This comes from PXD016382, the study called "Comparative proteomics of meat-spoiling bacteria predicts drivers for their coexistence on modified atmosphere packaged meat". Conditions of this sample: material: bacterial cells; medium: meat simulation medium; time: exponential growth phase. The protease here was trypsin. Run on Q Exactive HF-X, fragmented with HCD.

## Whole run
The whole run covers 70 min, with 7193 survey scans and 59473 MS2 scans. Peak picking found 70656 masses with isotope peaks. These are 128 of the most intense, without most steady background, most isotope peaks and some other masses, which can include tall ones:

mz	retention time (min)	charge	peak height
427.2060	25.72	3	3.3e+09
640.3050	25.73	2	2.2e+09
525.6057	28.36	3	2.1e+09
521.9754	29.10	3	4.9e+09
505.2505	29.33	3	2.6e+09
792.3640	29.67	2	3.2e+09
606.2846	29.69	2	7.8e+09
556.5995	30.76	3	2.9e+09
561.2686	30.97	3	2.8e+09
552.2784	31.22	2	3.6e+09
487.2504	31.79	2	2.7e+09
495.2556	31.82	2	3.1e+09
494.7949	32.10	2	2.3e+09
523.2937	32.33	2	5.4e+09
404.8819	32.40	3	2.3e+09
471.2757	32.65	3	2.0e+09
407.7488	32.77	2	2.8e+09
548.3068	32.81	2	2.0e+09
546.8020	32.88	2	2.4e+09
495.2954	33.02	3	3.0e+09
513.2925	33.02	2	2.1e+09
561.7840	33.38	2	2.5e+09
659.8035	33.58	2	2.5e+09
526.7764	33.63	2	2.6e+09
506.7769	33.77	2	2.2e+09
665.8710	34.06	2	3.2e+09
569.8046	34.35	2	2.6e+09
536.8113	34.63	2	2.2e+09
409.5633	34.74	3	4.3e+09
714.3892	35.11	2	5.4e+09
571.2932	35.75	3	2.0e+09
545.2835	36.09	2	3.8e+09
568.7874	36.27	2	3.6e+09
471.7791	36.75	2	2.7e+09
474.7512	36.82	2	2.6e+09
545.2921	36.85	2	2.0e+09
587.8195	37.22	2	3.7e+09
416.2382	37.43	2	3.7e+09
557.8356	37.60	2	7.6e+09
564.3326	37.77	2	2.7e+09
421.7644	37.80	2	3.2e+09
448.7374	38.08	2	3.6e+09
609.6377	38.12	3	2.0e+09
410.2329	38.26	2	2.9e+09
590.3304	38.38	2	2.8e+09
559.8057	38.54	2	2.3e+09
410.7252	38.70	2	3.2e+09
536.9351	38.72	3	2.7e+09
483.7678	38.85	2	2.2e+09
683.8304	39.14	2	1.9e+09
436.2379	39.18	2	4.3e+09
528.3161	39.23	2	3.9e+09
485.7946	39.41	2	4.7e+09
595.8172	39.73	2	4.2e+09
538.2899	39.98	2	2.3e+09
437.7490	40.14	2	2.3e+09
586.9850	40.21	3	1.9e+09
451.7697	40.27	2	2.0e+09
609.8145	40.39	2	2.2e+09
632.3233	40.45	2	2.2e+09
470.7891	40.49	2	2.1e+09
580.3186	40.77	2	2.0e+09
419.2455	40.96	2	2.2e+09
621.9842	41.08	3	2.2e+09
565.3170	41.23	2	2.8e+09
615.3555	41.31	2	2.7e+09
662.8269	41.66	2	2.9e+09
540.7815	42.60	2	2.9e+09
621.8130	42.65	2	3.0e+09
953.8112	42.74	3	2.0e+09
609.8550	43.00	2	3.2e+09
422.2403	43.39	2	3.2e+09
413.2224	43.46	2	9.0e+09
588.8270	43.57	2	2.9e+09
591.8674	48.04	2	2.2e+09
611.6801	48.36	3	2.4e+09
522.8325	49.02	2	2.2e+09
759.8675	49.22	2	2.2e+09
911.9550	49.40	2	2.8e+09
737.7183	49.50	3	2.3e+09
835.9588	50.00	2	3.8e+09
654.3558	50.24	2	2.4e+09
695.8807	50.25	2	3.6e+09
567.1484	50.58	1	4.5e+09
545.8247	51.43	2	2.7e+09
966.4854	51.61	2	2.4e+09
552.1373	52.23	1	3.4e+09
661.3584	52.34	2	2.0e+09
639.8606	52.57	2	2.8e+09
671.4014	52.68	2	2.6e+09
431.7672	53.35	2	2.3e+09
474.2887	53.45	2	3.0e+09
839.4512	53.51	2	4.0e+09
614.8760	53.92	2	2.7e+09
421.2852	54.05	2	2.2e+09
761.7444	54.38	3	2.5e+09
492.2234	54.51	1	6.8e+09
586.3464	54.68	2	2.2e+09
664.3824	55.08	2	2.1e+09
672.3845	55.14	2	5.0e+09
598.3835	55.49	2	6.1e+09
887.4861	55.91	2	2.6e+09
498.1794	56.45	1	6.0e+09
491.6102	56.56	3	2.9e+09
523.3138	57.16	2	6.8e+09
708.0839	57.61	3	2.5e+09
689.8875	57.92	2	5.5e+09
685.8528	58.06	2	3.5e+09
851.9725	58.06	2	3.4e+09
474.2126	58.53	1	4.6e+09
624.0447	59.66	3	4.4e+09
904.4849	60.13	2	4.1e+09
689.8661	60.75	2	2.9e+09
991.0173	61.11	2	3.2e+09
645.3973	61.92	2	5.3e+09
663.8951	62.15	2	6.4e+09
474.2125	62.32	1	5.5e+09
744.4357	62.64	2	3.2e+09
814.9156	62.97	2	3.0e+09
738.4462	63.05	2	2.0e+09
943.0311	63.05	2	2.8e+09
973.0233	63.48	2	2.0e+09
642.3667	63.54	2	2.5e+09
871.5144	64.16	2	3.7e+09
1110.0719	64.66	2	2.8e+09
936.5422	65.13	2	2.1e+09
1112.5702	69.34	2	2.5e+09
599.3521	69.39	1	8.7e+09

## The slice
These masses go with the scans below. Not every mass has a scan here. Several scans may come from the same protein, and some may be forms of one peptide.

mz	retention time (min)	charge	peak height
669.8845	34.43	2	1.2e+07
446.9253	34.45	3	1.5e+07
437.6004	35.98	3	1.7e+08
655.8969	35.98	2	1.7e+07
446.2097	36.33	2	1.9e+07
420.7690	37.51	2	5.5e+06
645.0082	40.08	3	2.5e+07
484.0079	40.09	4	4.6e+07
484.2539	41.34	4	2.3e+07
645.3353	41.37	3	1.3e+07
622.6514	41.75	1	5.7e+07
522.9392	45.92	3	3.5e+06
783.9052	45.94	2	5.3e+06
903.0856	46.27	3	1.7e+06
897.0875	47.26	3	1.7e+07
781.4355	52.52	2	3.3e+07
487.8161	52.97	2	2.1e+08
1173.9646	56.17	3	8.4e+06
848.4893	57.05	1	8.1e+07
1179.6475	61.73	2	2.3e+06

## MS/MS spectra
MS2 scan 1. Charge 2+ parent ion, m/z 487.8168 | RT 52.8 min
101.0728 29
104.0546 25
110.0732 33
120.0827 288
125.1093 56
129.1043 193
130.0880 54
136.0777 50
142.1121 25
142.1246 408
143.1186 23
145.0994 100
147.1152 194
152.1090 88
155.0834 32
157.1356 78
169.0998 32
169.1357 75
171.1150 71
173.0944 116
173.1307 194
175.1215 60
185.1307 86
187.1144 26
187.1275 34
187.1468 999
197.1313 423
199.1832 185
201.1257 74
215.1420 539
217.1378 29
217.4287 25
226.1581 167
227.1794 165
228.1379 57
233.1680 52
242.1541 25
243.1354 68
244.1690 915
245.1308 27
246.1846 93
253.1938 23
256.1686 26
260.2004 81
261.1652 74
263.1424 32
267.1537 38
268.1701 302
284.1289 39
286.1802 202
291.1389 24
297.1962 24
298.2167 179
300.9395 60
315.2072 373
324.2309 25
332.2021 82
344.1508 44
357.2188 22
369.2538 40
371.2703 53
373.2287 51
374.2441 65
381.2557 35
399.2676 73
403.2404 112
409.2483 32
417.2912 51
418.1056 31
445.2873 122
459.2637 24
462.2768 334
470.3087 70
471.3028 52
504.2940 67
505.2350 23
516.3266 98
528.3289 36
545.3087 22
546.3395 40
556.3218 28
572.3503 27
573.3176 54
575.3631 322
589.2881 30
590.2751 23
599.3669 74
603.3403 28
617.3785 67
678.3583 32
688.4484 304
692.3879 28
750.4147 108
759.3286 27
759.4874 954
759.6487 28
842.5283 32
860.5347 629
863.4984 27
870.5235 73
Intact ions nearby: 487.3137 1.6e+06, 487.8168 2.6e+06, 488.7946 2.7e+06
Interpretation: LTALGKSKR isolated at M+1
Certainty: good
Fragment annotation:
143.12 → int(LG-CO)
145.10 → int(TA-CO)
155.08 → int(TA-H2O)
157.14 → int(AL-CO)
171.12 → int(LG)
173.09 → int(TA)
175.12 → y1+
185.13 → int(AL)
187.15 → a2+
197.13 → b2-H2O+
215.14 → b2+
242.15 → int(ALG)
268.17 → b3-H2O+
286.18 → b3+
371.27 → a4+
373.23 → y3-NH3+
381.26 → b4-H2O+
399.27 → b4+
575.36 → y5+
688.45 → y6+
759.49 → y7+
842.53 → y8-H2O+
860.53 → y8+

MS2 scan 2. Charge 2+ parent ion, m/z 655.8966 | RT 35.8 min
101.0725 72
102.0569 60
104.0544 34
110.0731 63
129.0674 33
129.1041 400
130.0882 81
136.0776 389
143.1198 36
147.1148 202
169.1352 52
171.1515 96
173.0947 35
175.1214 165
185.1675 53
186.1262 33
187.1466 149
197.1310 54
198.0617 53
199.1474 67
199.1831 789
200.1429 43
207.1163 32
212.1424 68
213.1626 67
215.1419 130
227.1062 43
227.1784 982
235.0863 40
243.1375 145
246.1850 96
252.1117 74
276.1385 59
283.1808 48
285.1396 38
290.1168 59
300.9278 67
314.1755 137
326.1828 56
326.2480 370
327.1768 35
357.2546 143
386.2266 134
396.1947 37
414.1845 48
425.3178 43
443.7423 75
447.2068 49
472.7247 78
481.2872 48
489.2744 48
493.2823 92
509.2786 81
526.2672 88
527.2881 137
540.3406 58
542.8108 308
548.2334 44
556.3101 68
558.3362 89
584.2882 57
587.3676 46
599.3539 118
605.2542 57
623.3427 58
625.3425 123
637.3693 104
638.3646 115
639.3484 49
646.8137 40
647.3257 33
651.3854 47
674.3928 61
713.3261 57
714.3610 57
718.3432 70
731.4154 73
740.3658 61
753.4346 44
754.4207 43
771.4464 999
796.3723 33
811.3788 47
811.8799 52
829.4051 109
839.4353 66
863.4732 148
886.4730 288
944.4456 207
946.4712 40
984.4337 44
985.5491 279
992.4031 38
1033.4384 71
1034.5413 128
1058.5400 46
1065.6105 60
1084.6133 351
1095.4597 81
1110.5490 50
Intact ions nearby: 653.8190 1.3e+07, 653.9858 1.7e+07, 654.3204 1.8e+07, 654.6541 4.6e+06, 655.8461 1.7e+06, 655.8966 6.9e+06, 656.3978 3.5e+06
Interpretation: IIVVDPGKNEVK
Certainty: firm
Fragment annotation:
102.06 → immonium E
129.10 → y1-H2O+
130.09 → y1-NH3+
147.11 → y1+
171.15 → int(VV-CO)
185.17 → int(IV-CO)
186.13 → int(GK)
199.15 → int(VV)
199.18 → a2+
213.16 → int(IV)
227.18 → b2+
246.19 → y2+
283.18 → int(PGK)
314.18 → int(VVD)
326.25 → b3+
386.23 → y7++
425.32 → b4+
443.74 → y8++
489.27 → y4+
526.27 → int(PGKNE)
542.81 → y10++
599.35 → y11++
625.34 → int(PGKNEV)
674.39 → y6+
753.43 → y7-H2O+
754.42 → y7-NH3+
771.45 → y7+
886.47 → y8+
985.55 → y9+
1065.61 → b10+
1084.61 → y10+

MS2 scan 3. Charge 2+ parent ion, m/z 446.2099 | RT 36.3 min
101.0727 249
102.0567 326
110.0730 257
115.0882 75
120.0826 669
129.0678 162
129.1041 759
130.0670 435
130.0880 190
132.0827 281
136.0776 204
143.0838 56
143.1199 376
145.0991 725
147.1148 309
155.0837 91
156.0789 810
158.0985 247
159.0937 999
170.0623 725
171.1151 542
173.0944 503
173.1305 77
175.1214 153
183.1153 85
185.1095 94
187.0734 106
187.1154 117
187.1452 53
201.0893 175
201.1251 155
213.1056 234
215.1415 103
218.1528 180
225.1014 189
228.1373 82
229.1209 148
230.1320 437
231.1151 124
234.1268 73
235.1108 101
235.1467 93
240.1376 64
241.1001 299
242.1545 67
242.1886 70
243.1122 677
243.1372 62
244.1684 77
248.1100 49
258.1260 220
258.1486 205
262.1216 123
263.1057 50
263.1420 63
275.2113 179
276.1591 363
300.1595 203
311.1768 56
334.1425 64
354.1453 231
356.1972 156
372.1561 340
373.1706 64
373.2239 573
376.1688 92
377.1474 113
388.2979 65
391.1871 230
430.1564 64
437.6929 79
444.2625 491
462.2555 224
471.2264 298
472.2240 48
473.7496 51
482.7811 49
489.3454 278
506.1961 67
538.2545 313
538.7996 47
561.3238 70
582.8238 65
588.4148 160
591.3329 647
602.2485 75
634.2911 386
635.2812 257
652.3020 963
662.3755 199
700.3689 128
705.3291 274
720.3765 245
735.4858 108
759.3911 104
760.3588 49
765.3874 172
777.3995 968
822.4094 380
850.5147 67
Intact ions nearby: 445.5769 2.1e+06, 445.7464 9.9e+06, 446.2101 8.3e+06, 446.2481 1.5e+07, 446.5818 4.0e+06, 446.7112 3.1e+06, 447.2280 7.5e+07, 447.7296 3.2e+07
Interpretation: WAYVESH
Certainty: firm
Fragment annotation:
102.06 → immonium E
110.07 → immonium H
136.08 → immonium Y
156.08 → y1+
159.09 → immonium W
225.10 → y2-H2O+
230.13 → a2+
243.11 → y2+
258.13 → b2+
354.15 → y3-H2O+
372.16 → y3+
437.69 → precursor-NH3++
471.23 → y4+
634.29 → y5+
705.33 → y6+

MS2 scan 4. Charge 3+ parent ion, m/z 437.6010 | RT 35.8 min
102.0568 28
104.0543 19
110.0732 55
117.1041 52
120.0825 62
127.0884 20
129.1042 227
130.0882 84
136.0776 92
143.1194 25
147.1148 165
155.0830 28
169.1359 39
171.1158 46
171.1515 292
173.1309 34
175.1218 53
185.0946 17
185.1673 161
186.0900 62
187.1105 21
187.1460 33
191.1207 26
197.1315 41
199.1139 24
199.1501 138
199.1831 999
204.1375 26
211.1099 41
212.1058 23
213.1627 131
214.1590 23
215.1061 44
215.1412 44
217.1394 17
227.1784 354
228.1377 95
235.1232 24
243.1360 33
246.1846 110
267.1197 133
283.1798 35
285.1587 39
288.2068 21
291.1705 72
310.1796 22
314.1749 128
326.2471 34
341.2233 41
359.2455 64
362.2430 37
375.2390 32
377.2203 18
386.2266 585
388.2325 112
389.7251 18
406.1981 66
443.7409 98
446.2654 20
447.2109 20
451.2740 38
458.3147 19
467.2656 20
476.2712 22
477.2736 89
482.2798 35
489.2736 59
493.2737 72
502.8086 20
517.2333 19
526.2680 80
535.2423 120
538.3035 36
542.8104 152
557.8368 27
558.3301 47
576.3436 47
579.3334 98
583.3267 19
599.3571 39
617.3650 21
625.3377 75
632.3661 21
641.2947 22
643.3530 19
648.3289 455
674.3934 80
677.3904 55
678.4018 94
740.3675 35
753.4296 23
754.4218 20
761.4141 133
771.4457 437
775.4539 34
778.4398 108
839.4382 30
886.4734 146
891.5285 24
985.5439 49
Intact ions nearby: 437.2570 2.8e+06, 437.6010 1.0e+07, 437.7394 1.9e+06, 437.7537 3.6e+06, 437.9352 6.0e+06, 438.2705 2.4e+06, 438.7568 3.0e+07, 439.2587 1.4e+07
The same neutral mass as scan 2, at another charge and at about the same time. Recurring here: that scan's y6+, y7+, y7++, y8+, y8++, y9+, y10++ and y11++.
Interpretation: IIVVDPGKNEVK
Certainty: firm
Fragment annotation:
102.06 → immonium E
127.09 → int(PG-CO)
129.10 → y1-H2O+
130.09 → y1-NH3+
147.11 → y1+
155.08 → int(PG)
185.17 → int(IV-CO)
187.11 → int(VD-CO)
199.18 → a2+
213.16 → int(IV)
215.11 → int(VD)
227.18 → b2+
246.18 → y2+
283.18 → int(PGK)
314.17 → int(VVD)
326.25 → b3+
377.22 → y7-H2O++
386.23 → y7++
443.74 → y8++
489.27 → y4+
493.27 → y9++
526.27 → int(PGKNE)
542.81 → y10++
599.36 → y11++
617.37 → y5+
625.34 → int(PGKNEV)
674.39 → y6+
753.43 → y7-H2O+
754.42 → y7-NH3+
771.45 → y7+
886.47 → y8+
985.54 → y9+

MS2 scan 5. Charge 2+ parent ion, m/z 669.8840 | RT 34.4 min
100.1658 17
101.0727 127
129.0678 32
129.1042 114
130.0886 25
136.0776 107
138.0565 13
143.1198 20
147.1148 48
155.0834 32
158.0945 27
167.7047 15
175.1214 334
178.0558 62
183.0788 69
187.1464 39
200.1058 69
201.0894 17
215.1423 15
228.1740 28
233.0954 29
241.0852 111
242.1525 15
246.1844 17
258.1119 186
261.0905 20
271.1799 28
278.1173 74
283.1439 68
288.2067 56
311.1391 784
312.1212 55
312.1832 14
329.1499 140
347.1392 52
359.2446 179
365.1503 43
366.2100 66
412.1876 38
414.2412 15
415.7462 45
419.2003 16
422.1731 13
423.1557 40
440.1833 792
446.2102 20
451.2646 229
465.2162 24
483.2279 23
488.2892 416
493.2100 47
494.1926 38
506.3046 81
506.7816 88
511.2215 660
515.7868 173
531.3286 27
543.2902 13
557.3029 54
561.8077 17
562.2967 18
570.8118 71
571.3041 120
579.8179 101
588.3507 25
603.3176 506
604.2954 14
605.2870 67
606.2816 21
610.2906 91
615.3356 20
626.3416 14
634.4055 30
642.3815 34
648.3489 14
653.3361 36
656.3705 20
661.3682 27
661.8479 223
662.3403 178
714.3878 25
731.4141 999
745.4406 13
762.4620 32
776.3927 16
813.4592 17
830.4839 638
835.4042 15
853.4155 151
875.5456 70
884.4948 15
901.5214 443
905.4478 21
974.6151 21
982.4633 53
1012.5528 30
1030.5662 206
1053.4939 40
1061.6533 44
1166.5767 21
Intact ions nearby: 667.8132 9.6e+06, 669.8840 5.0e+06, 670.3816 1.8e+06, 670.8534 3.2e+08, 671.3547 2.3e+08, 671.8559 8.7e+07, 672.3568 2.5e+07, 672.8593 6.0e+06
Interpretation: YNSVLQKPYVK
Certainty: good
Fragment annotation:
101.07 → immonium Q
129.10 → y1-H2O+
130.09 → y1-NH3+
136.08 → immonium Y
147.11 → y1+
228.17 → y2-H2O+
246.18 → y2+
261.09 → b2-NH3+
278.12 → b2+
347.14 → b3-H2O+
365.15 → b3+
446.21 → b4-H2O+
506.30 → y4+
531.33 → y9++
588.35 → y10++
634.41 → y5+
661.37 → precursor-NH3++
745.44 → y6-NH3+
762.46 → y6+
875.55 → y7+
974.62 → y8+
1061.65 → y9+

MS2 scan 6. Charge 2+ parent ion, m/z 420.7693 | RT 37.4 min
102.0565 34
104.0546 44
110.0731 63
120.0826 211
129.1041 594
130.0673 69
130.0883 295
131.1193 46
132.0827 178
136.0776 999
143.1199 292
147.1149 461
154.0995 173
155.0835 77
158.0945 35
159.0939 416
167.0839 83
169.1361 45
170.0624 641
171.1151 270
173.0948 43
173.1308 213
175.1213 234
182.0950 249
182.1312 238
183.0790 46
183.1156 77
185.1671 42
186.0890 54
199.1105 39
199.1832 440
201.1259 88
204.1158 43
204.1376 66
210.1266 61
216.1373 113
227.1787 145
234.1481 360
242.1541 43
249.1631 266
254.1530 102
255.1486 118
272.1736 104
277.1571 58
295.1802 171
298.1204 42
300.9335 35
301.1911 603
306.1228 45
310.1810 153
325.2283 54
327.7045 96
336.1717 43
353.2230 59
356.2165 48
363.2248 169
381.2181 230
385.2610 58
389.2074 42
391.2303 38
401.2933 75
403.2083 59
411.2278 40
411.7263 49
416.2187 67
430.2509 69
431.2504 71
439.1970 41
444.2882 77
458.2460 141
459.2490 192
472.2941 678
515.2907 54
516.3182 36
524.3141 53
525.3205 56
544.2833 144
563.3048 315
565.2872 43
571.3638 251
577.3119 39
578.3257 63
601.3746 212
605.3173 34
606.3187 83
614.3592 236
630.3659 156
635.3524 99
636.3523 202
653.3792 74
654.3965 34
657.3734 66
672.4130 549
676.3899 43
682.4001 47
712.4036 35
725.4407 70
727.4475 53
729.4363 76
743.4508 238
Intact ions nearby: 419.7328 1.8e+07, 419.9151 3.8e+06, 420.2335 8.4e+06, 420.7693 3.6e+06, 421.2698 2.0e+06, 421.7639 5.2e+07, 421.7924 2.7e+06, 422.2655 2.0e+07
Compared with scan 2, this peptide measures about 470.25 Da lighter. Shared peaks include scan 2's b2+ and y1+. Moved by the same mass: scan 2's y6+ to 204.14 (y2+ here), y7+ to 301.19 (y3+ here), y8+ to 416.22 (y4+ here), y9+ to 515.29 (y5+ here), y10+ to 614.36 (y6+ here).
Interpretation: IIVVDPGK
Certainty: firm
Fragment annotation:
129.10 → y1-H2O+
130.09 → y1-NH3+
147.11 → y1+
199.18 → a2+
204.14 → y2+
227.18 → b2+
301.19 → y3+
416.22 → y4+
515.29 → y5+
614.36 → y6+
727.45 → y7+
Further peaks fit a co-eluting peptide: VATVSLPR (2+, m/z 421.76): b2+ 171.12, y1+ 175.12, y2+ 272.17, y3+ 385.26, y4+ 472.29, y5+ 571.36, y6+ 672.41, y7+ 743.45

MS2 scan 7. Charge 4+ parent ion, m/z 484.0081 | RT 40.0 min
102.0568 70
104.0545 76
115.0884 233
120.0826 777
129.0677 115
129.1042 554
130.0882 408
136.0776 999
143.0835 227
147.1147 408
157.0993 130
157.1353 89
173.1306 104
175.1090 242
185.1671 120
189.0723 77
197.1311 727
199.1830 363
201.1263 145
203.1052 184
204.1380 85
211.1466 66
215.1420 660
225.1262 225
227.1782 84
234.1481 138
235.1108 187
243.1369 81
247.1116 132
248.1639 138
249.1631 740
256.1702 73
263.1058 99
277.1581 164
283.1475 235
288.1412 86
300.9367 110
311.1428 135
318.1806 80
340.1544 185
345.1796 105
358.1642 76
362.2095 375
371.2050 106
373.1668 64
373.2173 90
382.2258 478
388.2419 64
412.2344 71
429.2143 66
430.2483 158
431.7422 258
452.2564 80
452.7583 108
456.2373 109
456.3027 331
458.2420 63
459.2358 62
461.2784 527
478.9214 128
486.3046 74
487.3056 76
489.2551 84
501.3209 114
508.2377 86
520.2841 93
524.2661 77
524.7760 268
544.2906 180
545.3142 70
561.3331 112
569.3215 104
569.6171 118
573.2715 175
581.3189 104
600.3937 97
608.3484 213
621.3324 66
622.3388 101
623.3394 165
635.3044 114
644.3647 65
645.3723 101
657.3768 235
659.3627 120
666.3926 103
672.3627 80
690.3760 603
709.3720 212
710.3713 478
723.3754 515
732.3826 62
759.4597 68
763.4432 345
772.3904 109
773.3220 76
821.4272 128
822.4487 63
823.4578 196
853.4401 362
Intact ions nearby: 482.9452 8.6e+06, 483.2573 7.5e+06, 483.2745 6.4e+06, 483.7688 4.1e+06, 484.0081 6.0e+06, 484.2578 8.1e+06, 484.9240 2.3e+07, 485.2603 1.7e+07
Interpretation: LIYGDKDGHIEFVQNGK
Certainty: firm
Fragment annotation:
102.06 → immonium E
120.08 → immonium F
129.10 → y1-H2O+
130.09 → y1-NH3+
136.08 → immonium Y
147.11 → y1+
199.18 → a2+
204.14 → y2+
227.18 → b2+
318.18 → y3+
429.21 → y4-NH3+
489.26 → int(FVQN)
544.29 → b5-H2O+
545.31 → y5+
569.62 → y15+++
772.39 → y14++
821.43 → y7+

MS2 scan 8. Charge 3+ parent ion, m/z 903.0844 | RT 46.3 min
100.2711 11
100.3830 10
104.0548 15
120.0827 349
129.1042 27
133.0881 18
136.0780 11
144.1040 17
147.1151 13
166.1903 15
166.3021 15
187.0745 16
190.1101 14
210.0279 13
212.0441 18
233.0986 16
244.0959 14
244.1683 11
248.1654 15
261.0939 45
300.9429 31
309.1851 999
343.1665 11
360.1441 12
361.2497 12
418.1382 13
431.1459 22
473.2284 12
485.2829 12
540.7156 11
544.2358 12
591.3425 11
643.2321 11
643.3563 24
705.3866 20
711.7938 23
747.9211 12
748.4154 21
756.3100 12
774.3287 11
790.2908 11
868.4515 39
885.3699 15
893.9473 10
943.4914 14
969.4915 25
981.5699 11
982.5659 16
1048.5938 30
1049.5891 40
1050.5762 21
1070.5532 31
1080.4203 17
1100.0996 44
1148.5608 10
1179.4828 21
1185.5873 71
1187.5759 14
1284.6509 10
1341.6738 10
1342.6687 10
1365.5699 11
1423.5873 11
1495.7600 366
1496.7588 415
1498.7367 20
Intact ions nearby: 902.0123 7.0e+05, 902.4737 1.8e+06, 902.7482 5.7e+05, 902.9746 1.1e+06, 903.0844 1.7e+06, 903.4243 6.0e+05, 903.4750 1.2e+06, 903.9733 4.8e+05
Interpretation: MELN(+0.98)GHSYM(+15.99)VGEGVDTTYNTELTK isolated at M+1
Certainty: good
Fragment annotation:
104.05 → immonium M
129.10 → y1-H2O+
136.08 → immonium Y
147.12 → y1+
233.10 → a2+
248.17 → y2+
261.09 → b2+
361.25 → y3+
540.72 → b9++
591.34 → y5+
705.39 → y6+
711.79 → b13++
868.45 → y7+
969.49 → y8+
1070.55 → y9+
1080.42 → b9+
1179.48 → b10+
1185.59 → y10+
1284.65 → y11+
1341.67 → y12+
1342.67 → y12+ M+1
1365.57 → b12+

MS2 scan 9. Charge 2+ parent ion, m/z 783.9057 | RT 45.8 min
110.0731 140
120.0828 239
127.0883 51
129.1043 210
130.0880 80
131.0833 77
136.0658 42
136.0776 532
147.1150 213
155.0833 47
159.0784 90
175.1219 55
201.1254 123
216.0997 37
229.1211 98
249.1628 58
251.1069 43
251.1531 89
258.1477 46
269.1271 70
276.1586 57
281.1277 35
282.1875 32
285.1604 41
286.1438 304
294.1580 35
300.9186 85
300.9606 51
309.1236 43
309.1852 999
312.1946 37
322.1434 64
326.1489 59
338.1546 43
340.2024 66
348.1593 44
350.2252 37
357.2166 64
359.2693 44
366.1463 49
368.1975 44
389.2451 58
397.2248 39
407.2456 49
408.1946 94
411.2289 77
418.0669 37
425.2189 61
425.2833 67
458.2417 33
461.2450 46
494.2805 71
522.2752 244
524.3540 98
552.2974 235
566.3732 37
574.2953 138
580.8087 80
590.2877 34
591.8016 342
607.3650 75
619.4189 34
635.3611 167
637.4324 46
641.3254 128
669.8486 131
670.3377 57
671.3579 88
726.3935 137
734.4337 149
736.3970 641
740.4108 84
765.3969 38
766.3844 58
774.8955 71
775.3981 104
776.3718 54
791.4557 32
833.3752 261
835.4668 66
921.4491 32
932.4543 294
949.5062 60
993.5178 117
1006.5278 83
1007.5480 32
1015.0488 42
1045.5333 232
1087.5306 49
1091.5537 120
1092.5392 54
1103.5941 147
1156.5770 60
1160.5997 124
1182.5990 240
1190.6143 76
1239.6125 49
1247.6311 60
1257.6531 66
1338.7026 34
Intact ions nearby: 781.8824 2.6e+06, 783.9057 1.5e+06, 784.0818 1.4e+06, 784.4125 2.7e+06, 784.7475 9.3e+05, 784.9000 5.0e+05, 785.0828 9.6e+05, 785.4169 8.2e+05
Interpretation: DIGVHLVGSDYTYK
Certainty: firm
Fragment annotation:
110.07 → immonium H
129.10 → y1-H2O+
130.09 → y1-NH3+
136.08 → immonium Y
147.12 → y1+
201.13 → a2+
229.12 → b2+
251.15 → int(HL)
258.15 → a3+
286.14 → b3+
294.16 → int(GVH)
350.23 → int(VHL)
357.22 → int(LVGS)
407.25 → int(IGVH)
408.19 → y7-H2O++
411.23 → y3+
494.28 → a5+
522.28 → b5+
574.30 → y4+
591.80 → y10++
607.37 → a6+
635.36 → b6+
669.85 → y12++
726.39 → y13++
734.43 → b7+
774.90 → precursor-H2O++
775.40 → precursor-NH3++
791.46 → b8+
833.38 → y7+
932.45 → y8+
993.52 → b10+
1045.53 → y9+
1156.58 → b11+
1182.60 → y10+
1239.61 → b12-H2O+
1338.70 → y12+

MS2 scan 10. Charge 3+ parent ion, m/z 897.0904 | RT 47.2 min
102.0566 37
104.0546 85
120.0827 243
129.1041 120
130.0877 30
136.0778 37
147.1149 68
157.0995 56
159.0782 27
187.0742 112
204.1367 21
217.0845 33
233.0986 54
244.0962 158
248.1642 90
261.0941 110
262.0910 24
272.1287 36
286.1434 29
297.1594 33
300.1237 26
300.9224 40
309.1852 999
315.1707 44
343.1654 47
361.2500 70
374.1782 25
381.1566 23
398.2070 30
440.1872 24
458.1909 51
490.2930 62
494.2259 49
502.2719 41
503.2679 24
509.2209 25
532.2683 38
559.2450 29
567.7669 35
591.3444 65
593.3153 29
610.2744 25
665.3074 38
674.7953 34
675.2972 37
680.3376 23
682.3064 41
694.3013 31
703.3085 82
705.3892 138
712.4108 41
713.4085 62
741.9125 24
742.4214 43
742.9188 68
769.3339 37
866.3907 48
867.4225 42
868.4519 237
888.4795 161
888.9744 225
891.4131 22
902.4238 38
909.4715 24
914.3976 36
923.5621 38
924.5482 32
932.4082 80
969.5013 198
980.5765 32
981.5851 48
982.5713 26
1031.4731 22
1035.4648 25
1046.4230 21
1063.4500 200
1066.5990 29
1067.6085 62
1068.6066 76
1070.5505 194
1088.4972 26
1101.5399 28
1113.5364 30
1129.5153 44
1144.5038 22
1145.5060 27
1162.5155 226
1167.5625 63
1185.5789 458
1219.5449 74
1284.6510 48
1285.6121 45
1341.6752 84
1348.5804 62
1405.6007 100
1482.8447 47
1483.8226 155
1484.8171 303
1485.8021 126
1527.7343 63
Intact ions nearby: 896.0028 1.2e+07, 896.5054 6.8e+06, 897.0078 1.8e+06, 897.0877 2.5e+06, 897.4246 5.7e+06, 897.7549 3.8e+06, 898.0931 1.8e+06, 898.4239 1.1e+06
Interpretation: MELNGHSYMVGEGVDTTYNTELTK
Certainty: firm
Fragment annotation:
102.06 → immonium E
104.05 → immonium M
129.10 → y1-H2O+
130.09 → y1-NH3+
136.08 → immonium Y
147.11 → y1+
157.10 → int(VG)
159.08 → int(GE-CO)
187.07 → int(GE)
217.08 → int(DT)
233.10 → a2+
244.10 → int(GEG)
248.16 → y2+
261.09 → b2+
272.13 → int(GVD)
286.14 → int(VGE)
343.17 → int(VGEG)
361.25 → y3+
374.18 → b3+
458.19 → b8-NH3++
490.29 → y4+
591.34 → y5+
610.27 → b11++
674.80 → b12++
675.30 → b12++ M+1
682.31 → b6+
694.30 → b13-H2O++
703.31 → b13++
705.39 → y6+
769.33 → b7+
868.45 → y7+
891.41 → precursor-NH3+++
914.40 → b8-H2O+
932.41 → b8+
969.50 → y8+
1046.42 → b9-NH3+
1063.45 → b9+
1070.55 → y9+
1144.50 → b10-H2O+
1145.51 → b10-H2O+ M+1
1162.52 → b10+
1167.56 → y10-H2O+
1185.58 → y10+
1219.54 → b11+
1284.65 → y11+
1341.68 → y12+
1348.58 → b12+
1405.60 → b13+
1527.73 → y14+

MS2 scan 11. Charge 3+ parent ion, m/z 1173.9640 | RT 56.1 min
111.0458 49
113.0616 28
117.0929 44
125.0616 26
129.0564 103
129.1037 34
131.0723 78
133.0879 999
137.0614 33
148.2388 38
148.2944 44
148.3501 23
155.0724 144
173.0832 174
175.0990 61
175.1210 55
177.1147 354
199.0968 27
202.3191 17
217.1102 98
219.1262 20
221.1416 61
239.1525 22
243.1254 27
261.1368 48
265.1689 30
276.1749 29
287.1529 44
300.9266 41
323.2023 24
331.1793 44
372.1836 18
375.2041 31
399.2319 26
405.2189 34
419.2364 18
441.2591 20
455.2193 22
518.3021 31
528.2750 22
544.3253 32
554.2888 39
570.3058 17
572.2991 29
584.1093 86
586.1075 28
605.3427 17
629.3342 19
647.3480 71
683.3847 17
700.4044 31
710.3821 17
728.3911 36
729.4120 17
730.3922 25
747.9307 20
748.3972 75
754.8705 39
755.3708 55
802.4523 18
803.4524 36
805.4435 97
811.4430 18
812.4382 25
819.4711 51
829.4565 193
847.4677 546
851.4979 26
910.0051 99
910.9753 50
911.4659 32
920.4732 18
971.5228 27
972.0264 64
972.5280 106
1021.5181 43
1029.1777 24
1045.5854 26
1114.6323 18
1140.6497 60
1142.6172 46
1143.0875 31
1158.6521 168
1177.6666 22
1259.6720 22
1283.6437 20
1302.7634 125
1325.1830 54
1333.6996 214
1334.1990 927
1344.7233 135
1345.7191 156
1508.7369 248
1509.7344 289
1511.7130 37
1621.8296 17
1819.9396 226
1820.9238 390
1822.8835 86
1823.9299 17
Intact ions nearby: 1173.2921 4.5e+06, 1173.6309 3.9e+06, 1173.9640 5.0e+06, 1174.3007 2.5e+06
Interpretation: unassigned

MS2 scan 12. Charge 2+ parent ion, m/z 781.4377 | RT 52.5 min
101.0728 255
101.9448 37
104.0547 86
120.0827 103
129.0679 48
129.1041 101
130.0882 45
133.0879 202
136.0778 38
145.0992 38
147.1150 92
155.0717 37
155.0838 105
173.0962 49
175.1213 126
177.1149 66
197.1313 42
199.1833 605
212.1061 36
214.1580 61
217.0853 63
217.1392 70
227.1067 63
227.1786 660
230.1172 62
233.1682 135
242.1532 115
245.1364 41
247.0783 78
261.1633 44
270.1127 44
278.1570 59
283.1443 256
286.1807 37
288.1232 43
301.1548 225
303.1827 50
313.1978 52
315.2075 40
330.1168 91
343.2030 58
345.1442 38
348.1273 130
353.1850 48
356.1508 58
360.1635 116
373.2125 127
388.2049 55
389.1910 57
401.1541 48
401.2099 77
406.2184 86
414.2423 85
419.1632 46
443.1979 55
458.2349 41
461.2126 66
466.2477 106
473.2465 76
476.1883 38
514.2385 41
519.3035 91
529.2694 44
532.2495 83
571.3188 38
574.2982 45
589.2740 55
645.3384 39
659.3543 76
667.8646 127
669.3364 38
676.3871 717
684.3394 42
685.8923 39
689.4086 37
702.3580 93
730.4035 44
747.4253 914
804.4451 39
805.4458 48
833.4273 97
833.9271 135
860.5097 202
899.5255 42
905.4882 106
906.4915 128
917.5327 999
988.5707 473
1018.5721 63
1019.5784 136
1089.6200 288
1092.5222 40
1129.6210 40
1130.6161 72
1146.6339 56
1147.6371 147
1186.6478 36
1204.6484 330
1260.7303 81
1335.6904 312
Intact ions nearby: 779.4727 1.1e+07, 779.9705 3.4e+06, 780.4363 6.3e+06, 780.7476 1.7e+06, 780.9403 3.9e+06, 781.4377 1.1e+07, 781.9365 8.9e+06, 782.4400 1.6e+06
Interpretation: ILMDTAGIAPIYQR
Certainty: firm
Fragment annotation:
101.07 → immonium Q
104.05 → immonium M
129.07 → int(AG)
136.08 → immonium Y
175.12 → y1+
199.18 → a2+
212.11 → int(TAG-H2O)
217.09 → int(DT)
217.14 → int(LM-CO)
227.18 → b2+
230.12 → int(TAG)
242.15 → int(AGI)
245.14 → int(LM)
247.08 → int(MD)
270.11 → int(DTA-H2O)
288.12 → int(DTA)
303.18 → y2+
330.12 → int(MDT-H2O)
343.20 → int(TAGI)
345.14 → int(DTAG)
348.13 → int(MDT)
360.16 → int(LMD)
419.16 → int(MDTA)
461.21 → int(LMDT)
466.25 → y3+
473.25 → b4+
574.30 → b5+
645.34 → b6+
659.35 → y5-NH3+
676.39 → y5+
702.36 → b7+
730.40 → y6-NH3+
747.43 → y6+
860.51 → y7+
917.53 → y8+
988.57 → y9+
1089.62 → y10+
1186.65 → y11-H2O+
1204.65 → y11+
1335.69 → y12+
Further peaks fit a co-eluting peptide: ATQIQLTDAVIQMK (2+, m/z 780.44): y1+ 147.12, b2+ 173.10, y2+ 278.16, b3+ 301.15, y3+ 406.22, b4+ 414.24, y4+ 519.30, y6+ 689.41, y7+ 804.45, y8+ 905.49, y9+ 1018.57, y10+ 1146.63

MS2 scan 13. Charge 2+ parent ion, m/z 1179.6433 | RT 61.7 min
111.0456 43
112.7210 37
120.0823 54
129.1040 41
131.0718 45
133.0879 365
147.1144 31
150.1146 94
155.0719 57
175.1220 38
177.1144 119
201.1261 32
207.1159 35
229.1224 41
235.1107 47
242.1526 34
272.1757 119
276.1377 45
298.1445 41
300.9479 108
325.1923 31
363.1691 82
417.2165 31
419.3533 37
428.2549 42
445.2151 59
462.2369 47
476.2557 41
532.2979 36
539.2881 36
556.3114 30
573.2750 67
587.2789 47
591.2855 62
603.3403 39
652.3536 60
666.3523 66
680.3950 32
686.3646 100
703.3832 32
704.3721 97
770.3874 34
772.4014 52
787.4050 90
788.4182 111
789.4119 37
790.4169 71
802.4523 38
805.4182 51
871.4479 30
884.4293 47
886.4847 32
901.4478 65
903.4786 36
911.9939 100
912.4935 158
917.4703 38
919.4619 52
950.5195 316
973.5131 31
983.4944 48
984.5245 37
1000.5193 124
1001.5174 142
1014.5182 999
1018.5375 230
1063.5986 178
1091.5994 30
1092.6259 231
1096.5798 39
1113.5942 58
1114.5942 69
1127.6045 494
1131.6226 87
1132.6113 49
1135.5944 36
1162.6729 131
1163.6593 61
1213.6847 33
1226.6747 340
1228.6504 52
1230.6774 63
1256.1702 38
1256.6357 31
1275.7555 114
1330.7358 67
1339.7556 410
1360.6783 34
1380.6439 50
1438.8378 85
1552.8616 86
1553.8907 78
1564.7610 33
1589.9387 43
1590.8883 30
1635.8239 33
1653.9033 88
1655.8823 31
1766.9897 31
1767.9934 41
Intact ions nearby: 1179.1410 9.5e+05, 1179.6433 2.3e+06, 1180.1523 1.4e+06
Interpretation: EVSFQLTNVIVLPEGQAM(+15.99)LPR isolated at M+1
Certainty: firm
Fragment annotation:
120.08 → immonium F
175.12 → y1+
201.13 → a2+
207.12 → int(SF-CO)
229.12 → b2+
235.11 → int(SF)
242.15 → int(QL)
272.18 → y2+
276.14 → int(FQ)
298.14 → b3-H2O+
363.17 → int(SFQ)
428.25 → int(LTNV)
445.22 → b4-H2O+
476.26 → int(SFQL)
532.30 → y4+
573.28 → b5-H2O+
591.29 → b5+
603.34 → y5+
686.36 → b6-H2O+
704.37 → b6+
787.41 → b7-H2O+
788.42 → y7+
805.42 → b7+
901.45 → b8-H2O+
917.47 → y8+
919.46 → b8+
950.52 → y9-CH4SO+
1000.52 → b9-H2O+
1001.52 → b9-NH3+
1014.52 → y9+
1018.54 → b9+
1063.60 → y10-CH4SO+
1113.59 → b10-H2O+
1114.59 → b10-NH3+
1127.60 → y10+
1131.62 → b10+
1162.67 → y11-CH4SO+
1226.67 → y11+
1230.68 → b11+
1275.76 → y12-CH4SO+
1339.76 → y12+
1438.84 → y13+
1552.86 → y14+
1653.90 → y15+
1766.99 → y16+
1767.99 → y16+ M+1

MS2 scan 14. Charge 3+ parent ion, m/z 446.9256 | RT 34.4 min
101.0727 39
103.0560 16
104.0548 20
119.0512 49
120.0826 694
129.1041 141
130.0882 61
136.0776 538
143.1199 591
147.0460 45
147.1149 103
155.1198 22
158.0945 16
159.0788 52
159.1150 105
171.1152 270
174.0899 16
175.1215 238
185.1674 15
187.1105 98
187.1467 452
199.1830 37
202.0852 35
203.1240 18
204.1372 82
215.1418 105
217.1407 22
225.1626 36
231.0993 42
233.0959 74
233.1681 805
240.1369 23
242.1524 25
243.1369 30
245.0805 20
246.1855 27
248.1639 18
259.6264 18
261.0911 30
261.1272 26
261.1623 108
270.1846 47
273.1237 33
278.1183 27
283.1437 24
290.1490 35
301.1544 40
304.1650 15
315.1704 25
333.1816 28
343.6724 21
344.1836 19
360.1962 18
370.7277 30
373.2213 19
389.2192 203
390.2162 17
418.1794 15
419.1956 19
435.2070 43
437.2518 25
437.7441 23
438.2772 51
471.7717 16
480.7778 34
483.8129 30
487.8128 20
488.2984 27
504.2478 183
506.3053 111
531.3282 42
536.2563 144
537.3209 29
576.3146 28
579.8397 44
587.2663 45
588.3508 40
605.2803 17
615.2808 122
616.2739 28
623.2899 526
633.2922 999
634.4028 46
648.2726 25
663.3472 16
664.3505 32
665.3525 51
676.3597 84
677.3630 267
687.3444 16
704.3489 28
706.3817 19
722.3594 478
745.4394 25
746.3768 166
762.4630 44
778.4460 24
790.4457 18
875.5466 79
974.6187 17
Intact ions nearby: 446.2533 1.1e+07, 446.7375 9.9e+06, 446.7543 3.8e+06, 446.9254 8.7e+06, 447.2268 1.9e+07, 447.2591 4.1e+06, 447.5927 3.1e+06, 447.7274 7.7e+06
Same neutral mass as scan 5, in a different charge state and at about the same time. The peaks in common include that scan's y2+, y4+, y5+, y6+, y7+, y8+, y9++ and y10++.
Interpretation: YNSVLQKPYVK
Certainty: good
Fragment annotation:
101.07 → immonium Q
129.10 → y1-H2O+
130.09 → y1-NH3+
136.08 → immonium Y
147.11 → y1+
246.19 → y2+
261.09 → b2-NH3+
278.12 → b2+
373.22 → y6-NH3++
438.28 → y7++
487.81 → y8++
506.31 → y4+
531.33 → y9++
579.84 → y10-NH3++
588.35 → y10++
634.40 → y5+
745.44 → y6-NH3+
762.46 → y6+
875.55 → y7+
974.62 → y8+
Further peaks fit a co-eluting peptide: GIVSTMER (2+, m/z 446.74): b2+ 171.12, y1+ 175.12, b3+ 270.18, y2+ 304.17, y3+ 435.21, y4+ 536.26, y5+ 623.29, y6+ 722.36

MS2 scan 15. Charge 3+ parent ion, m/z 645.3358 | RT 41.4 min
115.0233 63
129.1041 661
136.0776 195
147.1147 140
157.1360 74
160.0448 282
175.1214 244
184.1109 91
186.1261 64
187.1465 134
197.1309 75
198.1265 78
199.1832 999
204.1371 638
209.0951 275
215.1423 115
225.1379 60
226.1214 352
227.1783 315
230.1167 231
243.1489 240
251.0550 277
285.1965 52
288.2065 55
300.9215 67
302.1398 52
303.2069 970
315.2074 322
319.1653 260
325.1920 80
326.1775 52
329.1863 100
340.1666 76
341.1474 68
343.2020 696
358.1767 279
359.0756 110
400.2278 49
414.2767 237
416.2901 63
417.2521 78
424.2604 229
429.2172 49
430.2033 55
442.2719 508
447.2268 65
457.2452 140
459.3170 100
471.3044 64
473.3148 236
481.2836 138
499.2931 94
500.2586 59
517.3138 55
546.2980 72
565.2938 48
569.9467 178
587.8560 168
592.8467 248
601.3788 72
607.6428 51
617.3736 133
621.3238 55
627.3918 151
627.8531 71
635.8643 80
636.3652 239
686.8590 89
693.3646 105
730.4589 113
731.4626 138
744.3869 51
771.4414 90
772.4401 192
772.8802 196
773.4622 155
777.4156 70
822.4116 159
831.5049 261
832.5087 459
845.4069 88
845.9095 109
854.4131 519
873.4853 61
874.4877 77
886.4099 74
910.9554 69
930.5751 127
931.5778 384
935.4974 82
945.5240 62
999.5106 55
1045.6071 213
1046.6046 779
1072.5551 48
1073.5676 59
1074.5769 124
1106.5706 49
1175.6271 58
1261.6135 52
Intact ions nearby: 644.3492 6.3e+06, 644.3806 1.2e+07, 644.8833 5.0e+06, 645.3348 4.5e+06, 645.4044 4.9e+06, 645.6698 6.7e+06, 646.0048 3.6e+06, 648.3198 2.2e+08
Relative to scan 7, the neutral mass is about 0.98 Da heavier. Recurring here: scan 7's b2+, y1+ and y2+. Moved by the same mass, divided by the ion's charge: scan 7's y3+ to 319.17, y5+ to 546.30, y7+ to 822.41, y14++ to 772.88, y15+++ to 569.95.
Interpretation: LIYGDKDGHIEFVQN(+0.98)GK
Certainty: firm
Fragment annotation:
129.10 → y1-H2O+
136.08 → immonium Y
147.11 → y1+
186.13 → y2-H2O+
199.18 → a2+
204.14 → y2+
227.18 → b2+
302.14 → y3-NH3+
319.17 → y3+
429.22 → y4-H2O+
430.20 → y4-NH3+
447.23 → y4+
500.26 → b9++
546.30 → y5+
565.29 → y10++
569.95 → y15+++
607.64 → y16+++
621.32 → b11++
686.86 → y12++
693.36 → y6+
744.39 → b13++
772.88 → y14++
822.41 → y7+
845.41 → b8-NH3+
854.41 → y15++
910.96 → y16++
935.50 → y8+
999.51 → b9+
1072.56 → y9+
1073.57 → y9+ M+1

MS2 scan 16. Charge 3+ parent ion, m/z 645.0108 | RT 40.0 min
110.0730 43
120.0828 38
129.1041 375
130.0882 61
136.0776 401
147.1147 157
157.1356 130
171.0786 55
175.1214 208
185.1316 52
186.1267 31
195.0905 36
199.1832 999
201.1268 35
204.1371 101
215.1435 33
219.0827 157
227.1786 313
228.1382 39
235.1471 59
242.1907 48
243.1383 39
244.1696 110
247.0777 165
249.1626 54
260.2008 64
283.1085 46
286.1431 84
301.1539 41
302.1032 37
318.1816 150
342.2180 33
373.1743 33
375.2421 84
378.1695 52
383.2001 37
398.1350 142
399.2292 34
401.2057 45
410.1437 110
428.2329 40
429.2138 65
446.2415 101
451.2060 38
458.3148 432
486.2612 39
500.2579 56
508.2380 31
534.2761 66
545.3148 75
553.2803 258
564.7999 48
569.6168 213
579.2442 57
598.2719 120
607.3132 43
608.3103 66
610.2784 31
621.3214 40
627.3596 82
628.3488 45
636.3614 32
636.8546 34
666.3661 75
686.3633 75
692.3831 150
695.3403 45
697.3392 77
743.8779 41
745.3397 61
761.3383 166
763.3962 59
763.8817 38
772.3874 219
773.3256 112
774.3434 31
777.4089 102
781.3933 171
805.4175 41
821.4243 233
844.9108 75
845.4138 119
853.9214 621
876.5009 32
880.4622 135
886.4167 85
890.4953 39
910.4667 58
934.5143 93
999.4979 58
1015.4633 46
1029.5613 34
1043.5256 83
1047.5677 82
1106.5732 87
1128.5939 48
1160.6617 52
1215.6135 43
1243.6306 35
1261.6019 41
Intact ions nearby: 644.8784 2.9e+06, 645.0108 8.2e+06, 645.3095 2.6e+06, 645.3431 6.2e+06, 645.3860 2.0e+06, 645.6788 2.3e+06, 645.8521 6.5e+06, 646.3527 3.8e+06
The same neutral mass as scan 7, at another charge and at about the same time. The peaks in common include that scan's b2+, y1+, y2+, y3+, y5+, y7+, y14++ and y15+++.
Interpretation: LIYGDKDGHIEFVQNGK
Certainty: firm
Fragment annotation:
110.07 → immonium H
120.08 → immonium F
129.10 → y1-H2O+
130.09 → y1-NH3+
136.08 → immonium Y
147.11 → y1+
186.13 → y2-H2O+
195.09 → int(GH)
199.18 → a2+
204.14 → y2+
215.14 → int(IE-CO)
227.18 → b2+
228.14 → int(VQ)
243.14 → int(IE)
301.15 → y3-NH3+
318.18 → y3+
428.23 → y4-H2O+
429.21 → y4-NH3+
446.24 → y4+
500.26 → b9++
545.31 → y5+
564.80 → y10++
569.62 → y15+++
607.31 → y16+++
621.32 → b11++
686.36 → y12++
692.38 → y6+
743.88 → y13++
763.88 → y14-NH3++
772.39 → y14++
805.42 → b7+
821.42 → y7+
844.91 → y15-H2O++
845.41 → b8-NH3+
853.92 → y15++
910.47 → y16++
934.51 → y8+
999.50 → b9+
1128.59 → y10+
1243.63 → y11+
Further peaks fit a co-eluting peptide: AIDTITETAVEK (2+, m/z 645.85): b2+ 185.13, b4+ 401.21, y7+ 777.41, y8+ 890.50, y10+ 1106.57

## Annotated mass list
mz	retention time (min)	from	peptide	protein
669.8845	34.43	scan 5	YNSVLQKPYVK	Peptide ABC transporter substrate-binding protein (A0A2R7ZZ86)
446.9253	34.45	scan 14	YNSVLQKPYVK	Peptide ABC transporter substrate-binding protein (A0A2R7ZZ86)
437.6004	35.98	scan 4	IIVVDPGKNEVK	Actin-like protein N-terminal domain-containing protein (A0A2R8A3S3)
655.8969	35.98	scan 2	IIVVDPGKNEVK	Actin-like protein N-terminal domain-containing protein (A0A2R8A3S3)
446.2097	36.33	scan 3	WAYVESH	Peptide ABC transporter substrate-binding protein (A0A2R7ZZ86)
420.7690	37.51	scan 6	IIVVDPGK	Actin-like protein N-terminal domain-containing protein (A0A2R8A3S3)
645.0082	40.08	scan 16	LIYGDKDGHIEFVQNGK	Actin-like protein N-terminal domain-containing protein (A0A2R8A3S3)
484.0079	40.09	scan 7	LIYGDKDGHIEFVQNGK	Actin-like protein N-terminal domain-containing protein (A0A2R8A3S3)
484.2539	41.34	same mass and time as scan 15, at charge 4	LIYGDKDGHIEFVQN(+0.98)GK	Actin-like protein N-terminal domain-containing protein (A0A2R8A3S3)
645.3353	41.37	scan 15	LIYGDKDGHIEFVQN(+0.98)GK	Actin-like protein N-terminal domain-containing protein (A0A2R8A3S3)
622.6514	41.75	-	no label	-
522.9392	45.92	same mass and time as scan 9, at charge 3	DIGVHLVGSDYTYK	Peptide ABC transporter substrate-binding protein (A0A2R7ZZ86)
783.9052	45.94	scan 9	DIGVHLVGSDYTYK	Peptide ABC transporter substrate-binding protein (A0A2R7ZZ86)
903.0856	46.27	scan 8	MELN(+0.98)GHSYM(+15.99)VGEGVDTTYNTELTK isolated at M+1	Actin-like protein N-terminal domain-containing protein (A0A2R8A3S3)
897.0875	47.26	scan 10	MELNGHSYMVGEGVDTTYNTELTK	Actin-like protein N-terminal domain-containing protein (A0A2R8A3S3)
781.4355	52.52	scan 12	ILMDTAGIAPIYQR	Peptide ABC transporter substrate-binding protein (A0A2R7ZZ86)
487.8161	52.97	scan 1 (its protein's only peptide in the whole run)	LTALGKSKR isolated at M+1	5'-methylthioadenosine/S-adenosylhomocysteine nucleosidase (A0AB35FWY0) (rests on one peptide)
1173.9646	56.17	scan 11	no label	-
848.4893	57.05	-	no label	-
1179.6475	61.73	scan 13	EVSFQLTNVIVLPEGQAM(+15.99)LPR isolated at M+1	Actin-like protein N-terminal domain-containing protein (A0A2R8A3S3)

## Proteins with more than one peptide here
- Scans 2, 4, 6, 7, 8, 10, 13, 15 and 16: 5 peptides of Actin-like protein N-terminal domain-containing protein (CKN69_04930, A0A2R8A3S3). These scans cover residues 3-14, 54-77 and 126-163 of its 381 residues.
- Scans 3, 5, 9, 12 and 14: 4 peptides of Peptide ABC transporter substrate-binding protein (CKN69_08225, A0A2R7ZZ86). These scans cover residues 517-562 of its 562 residues.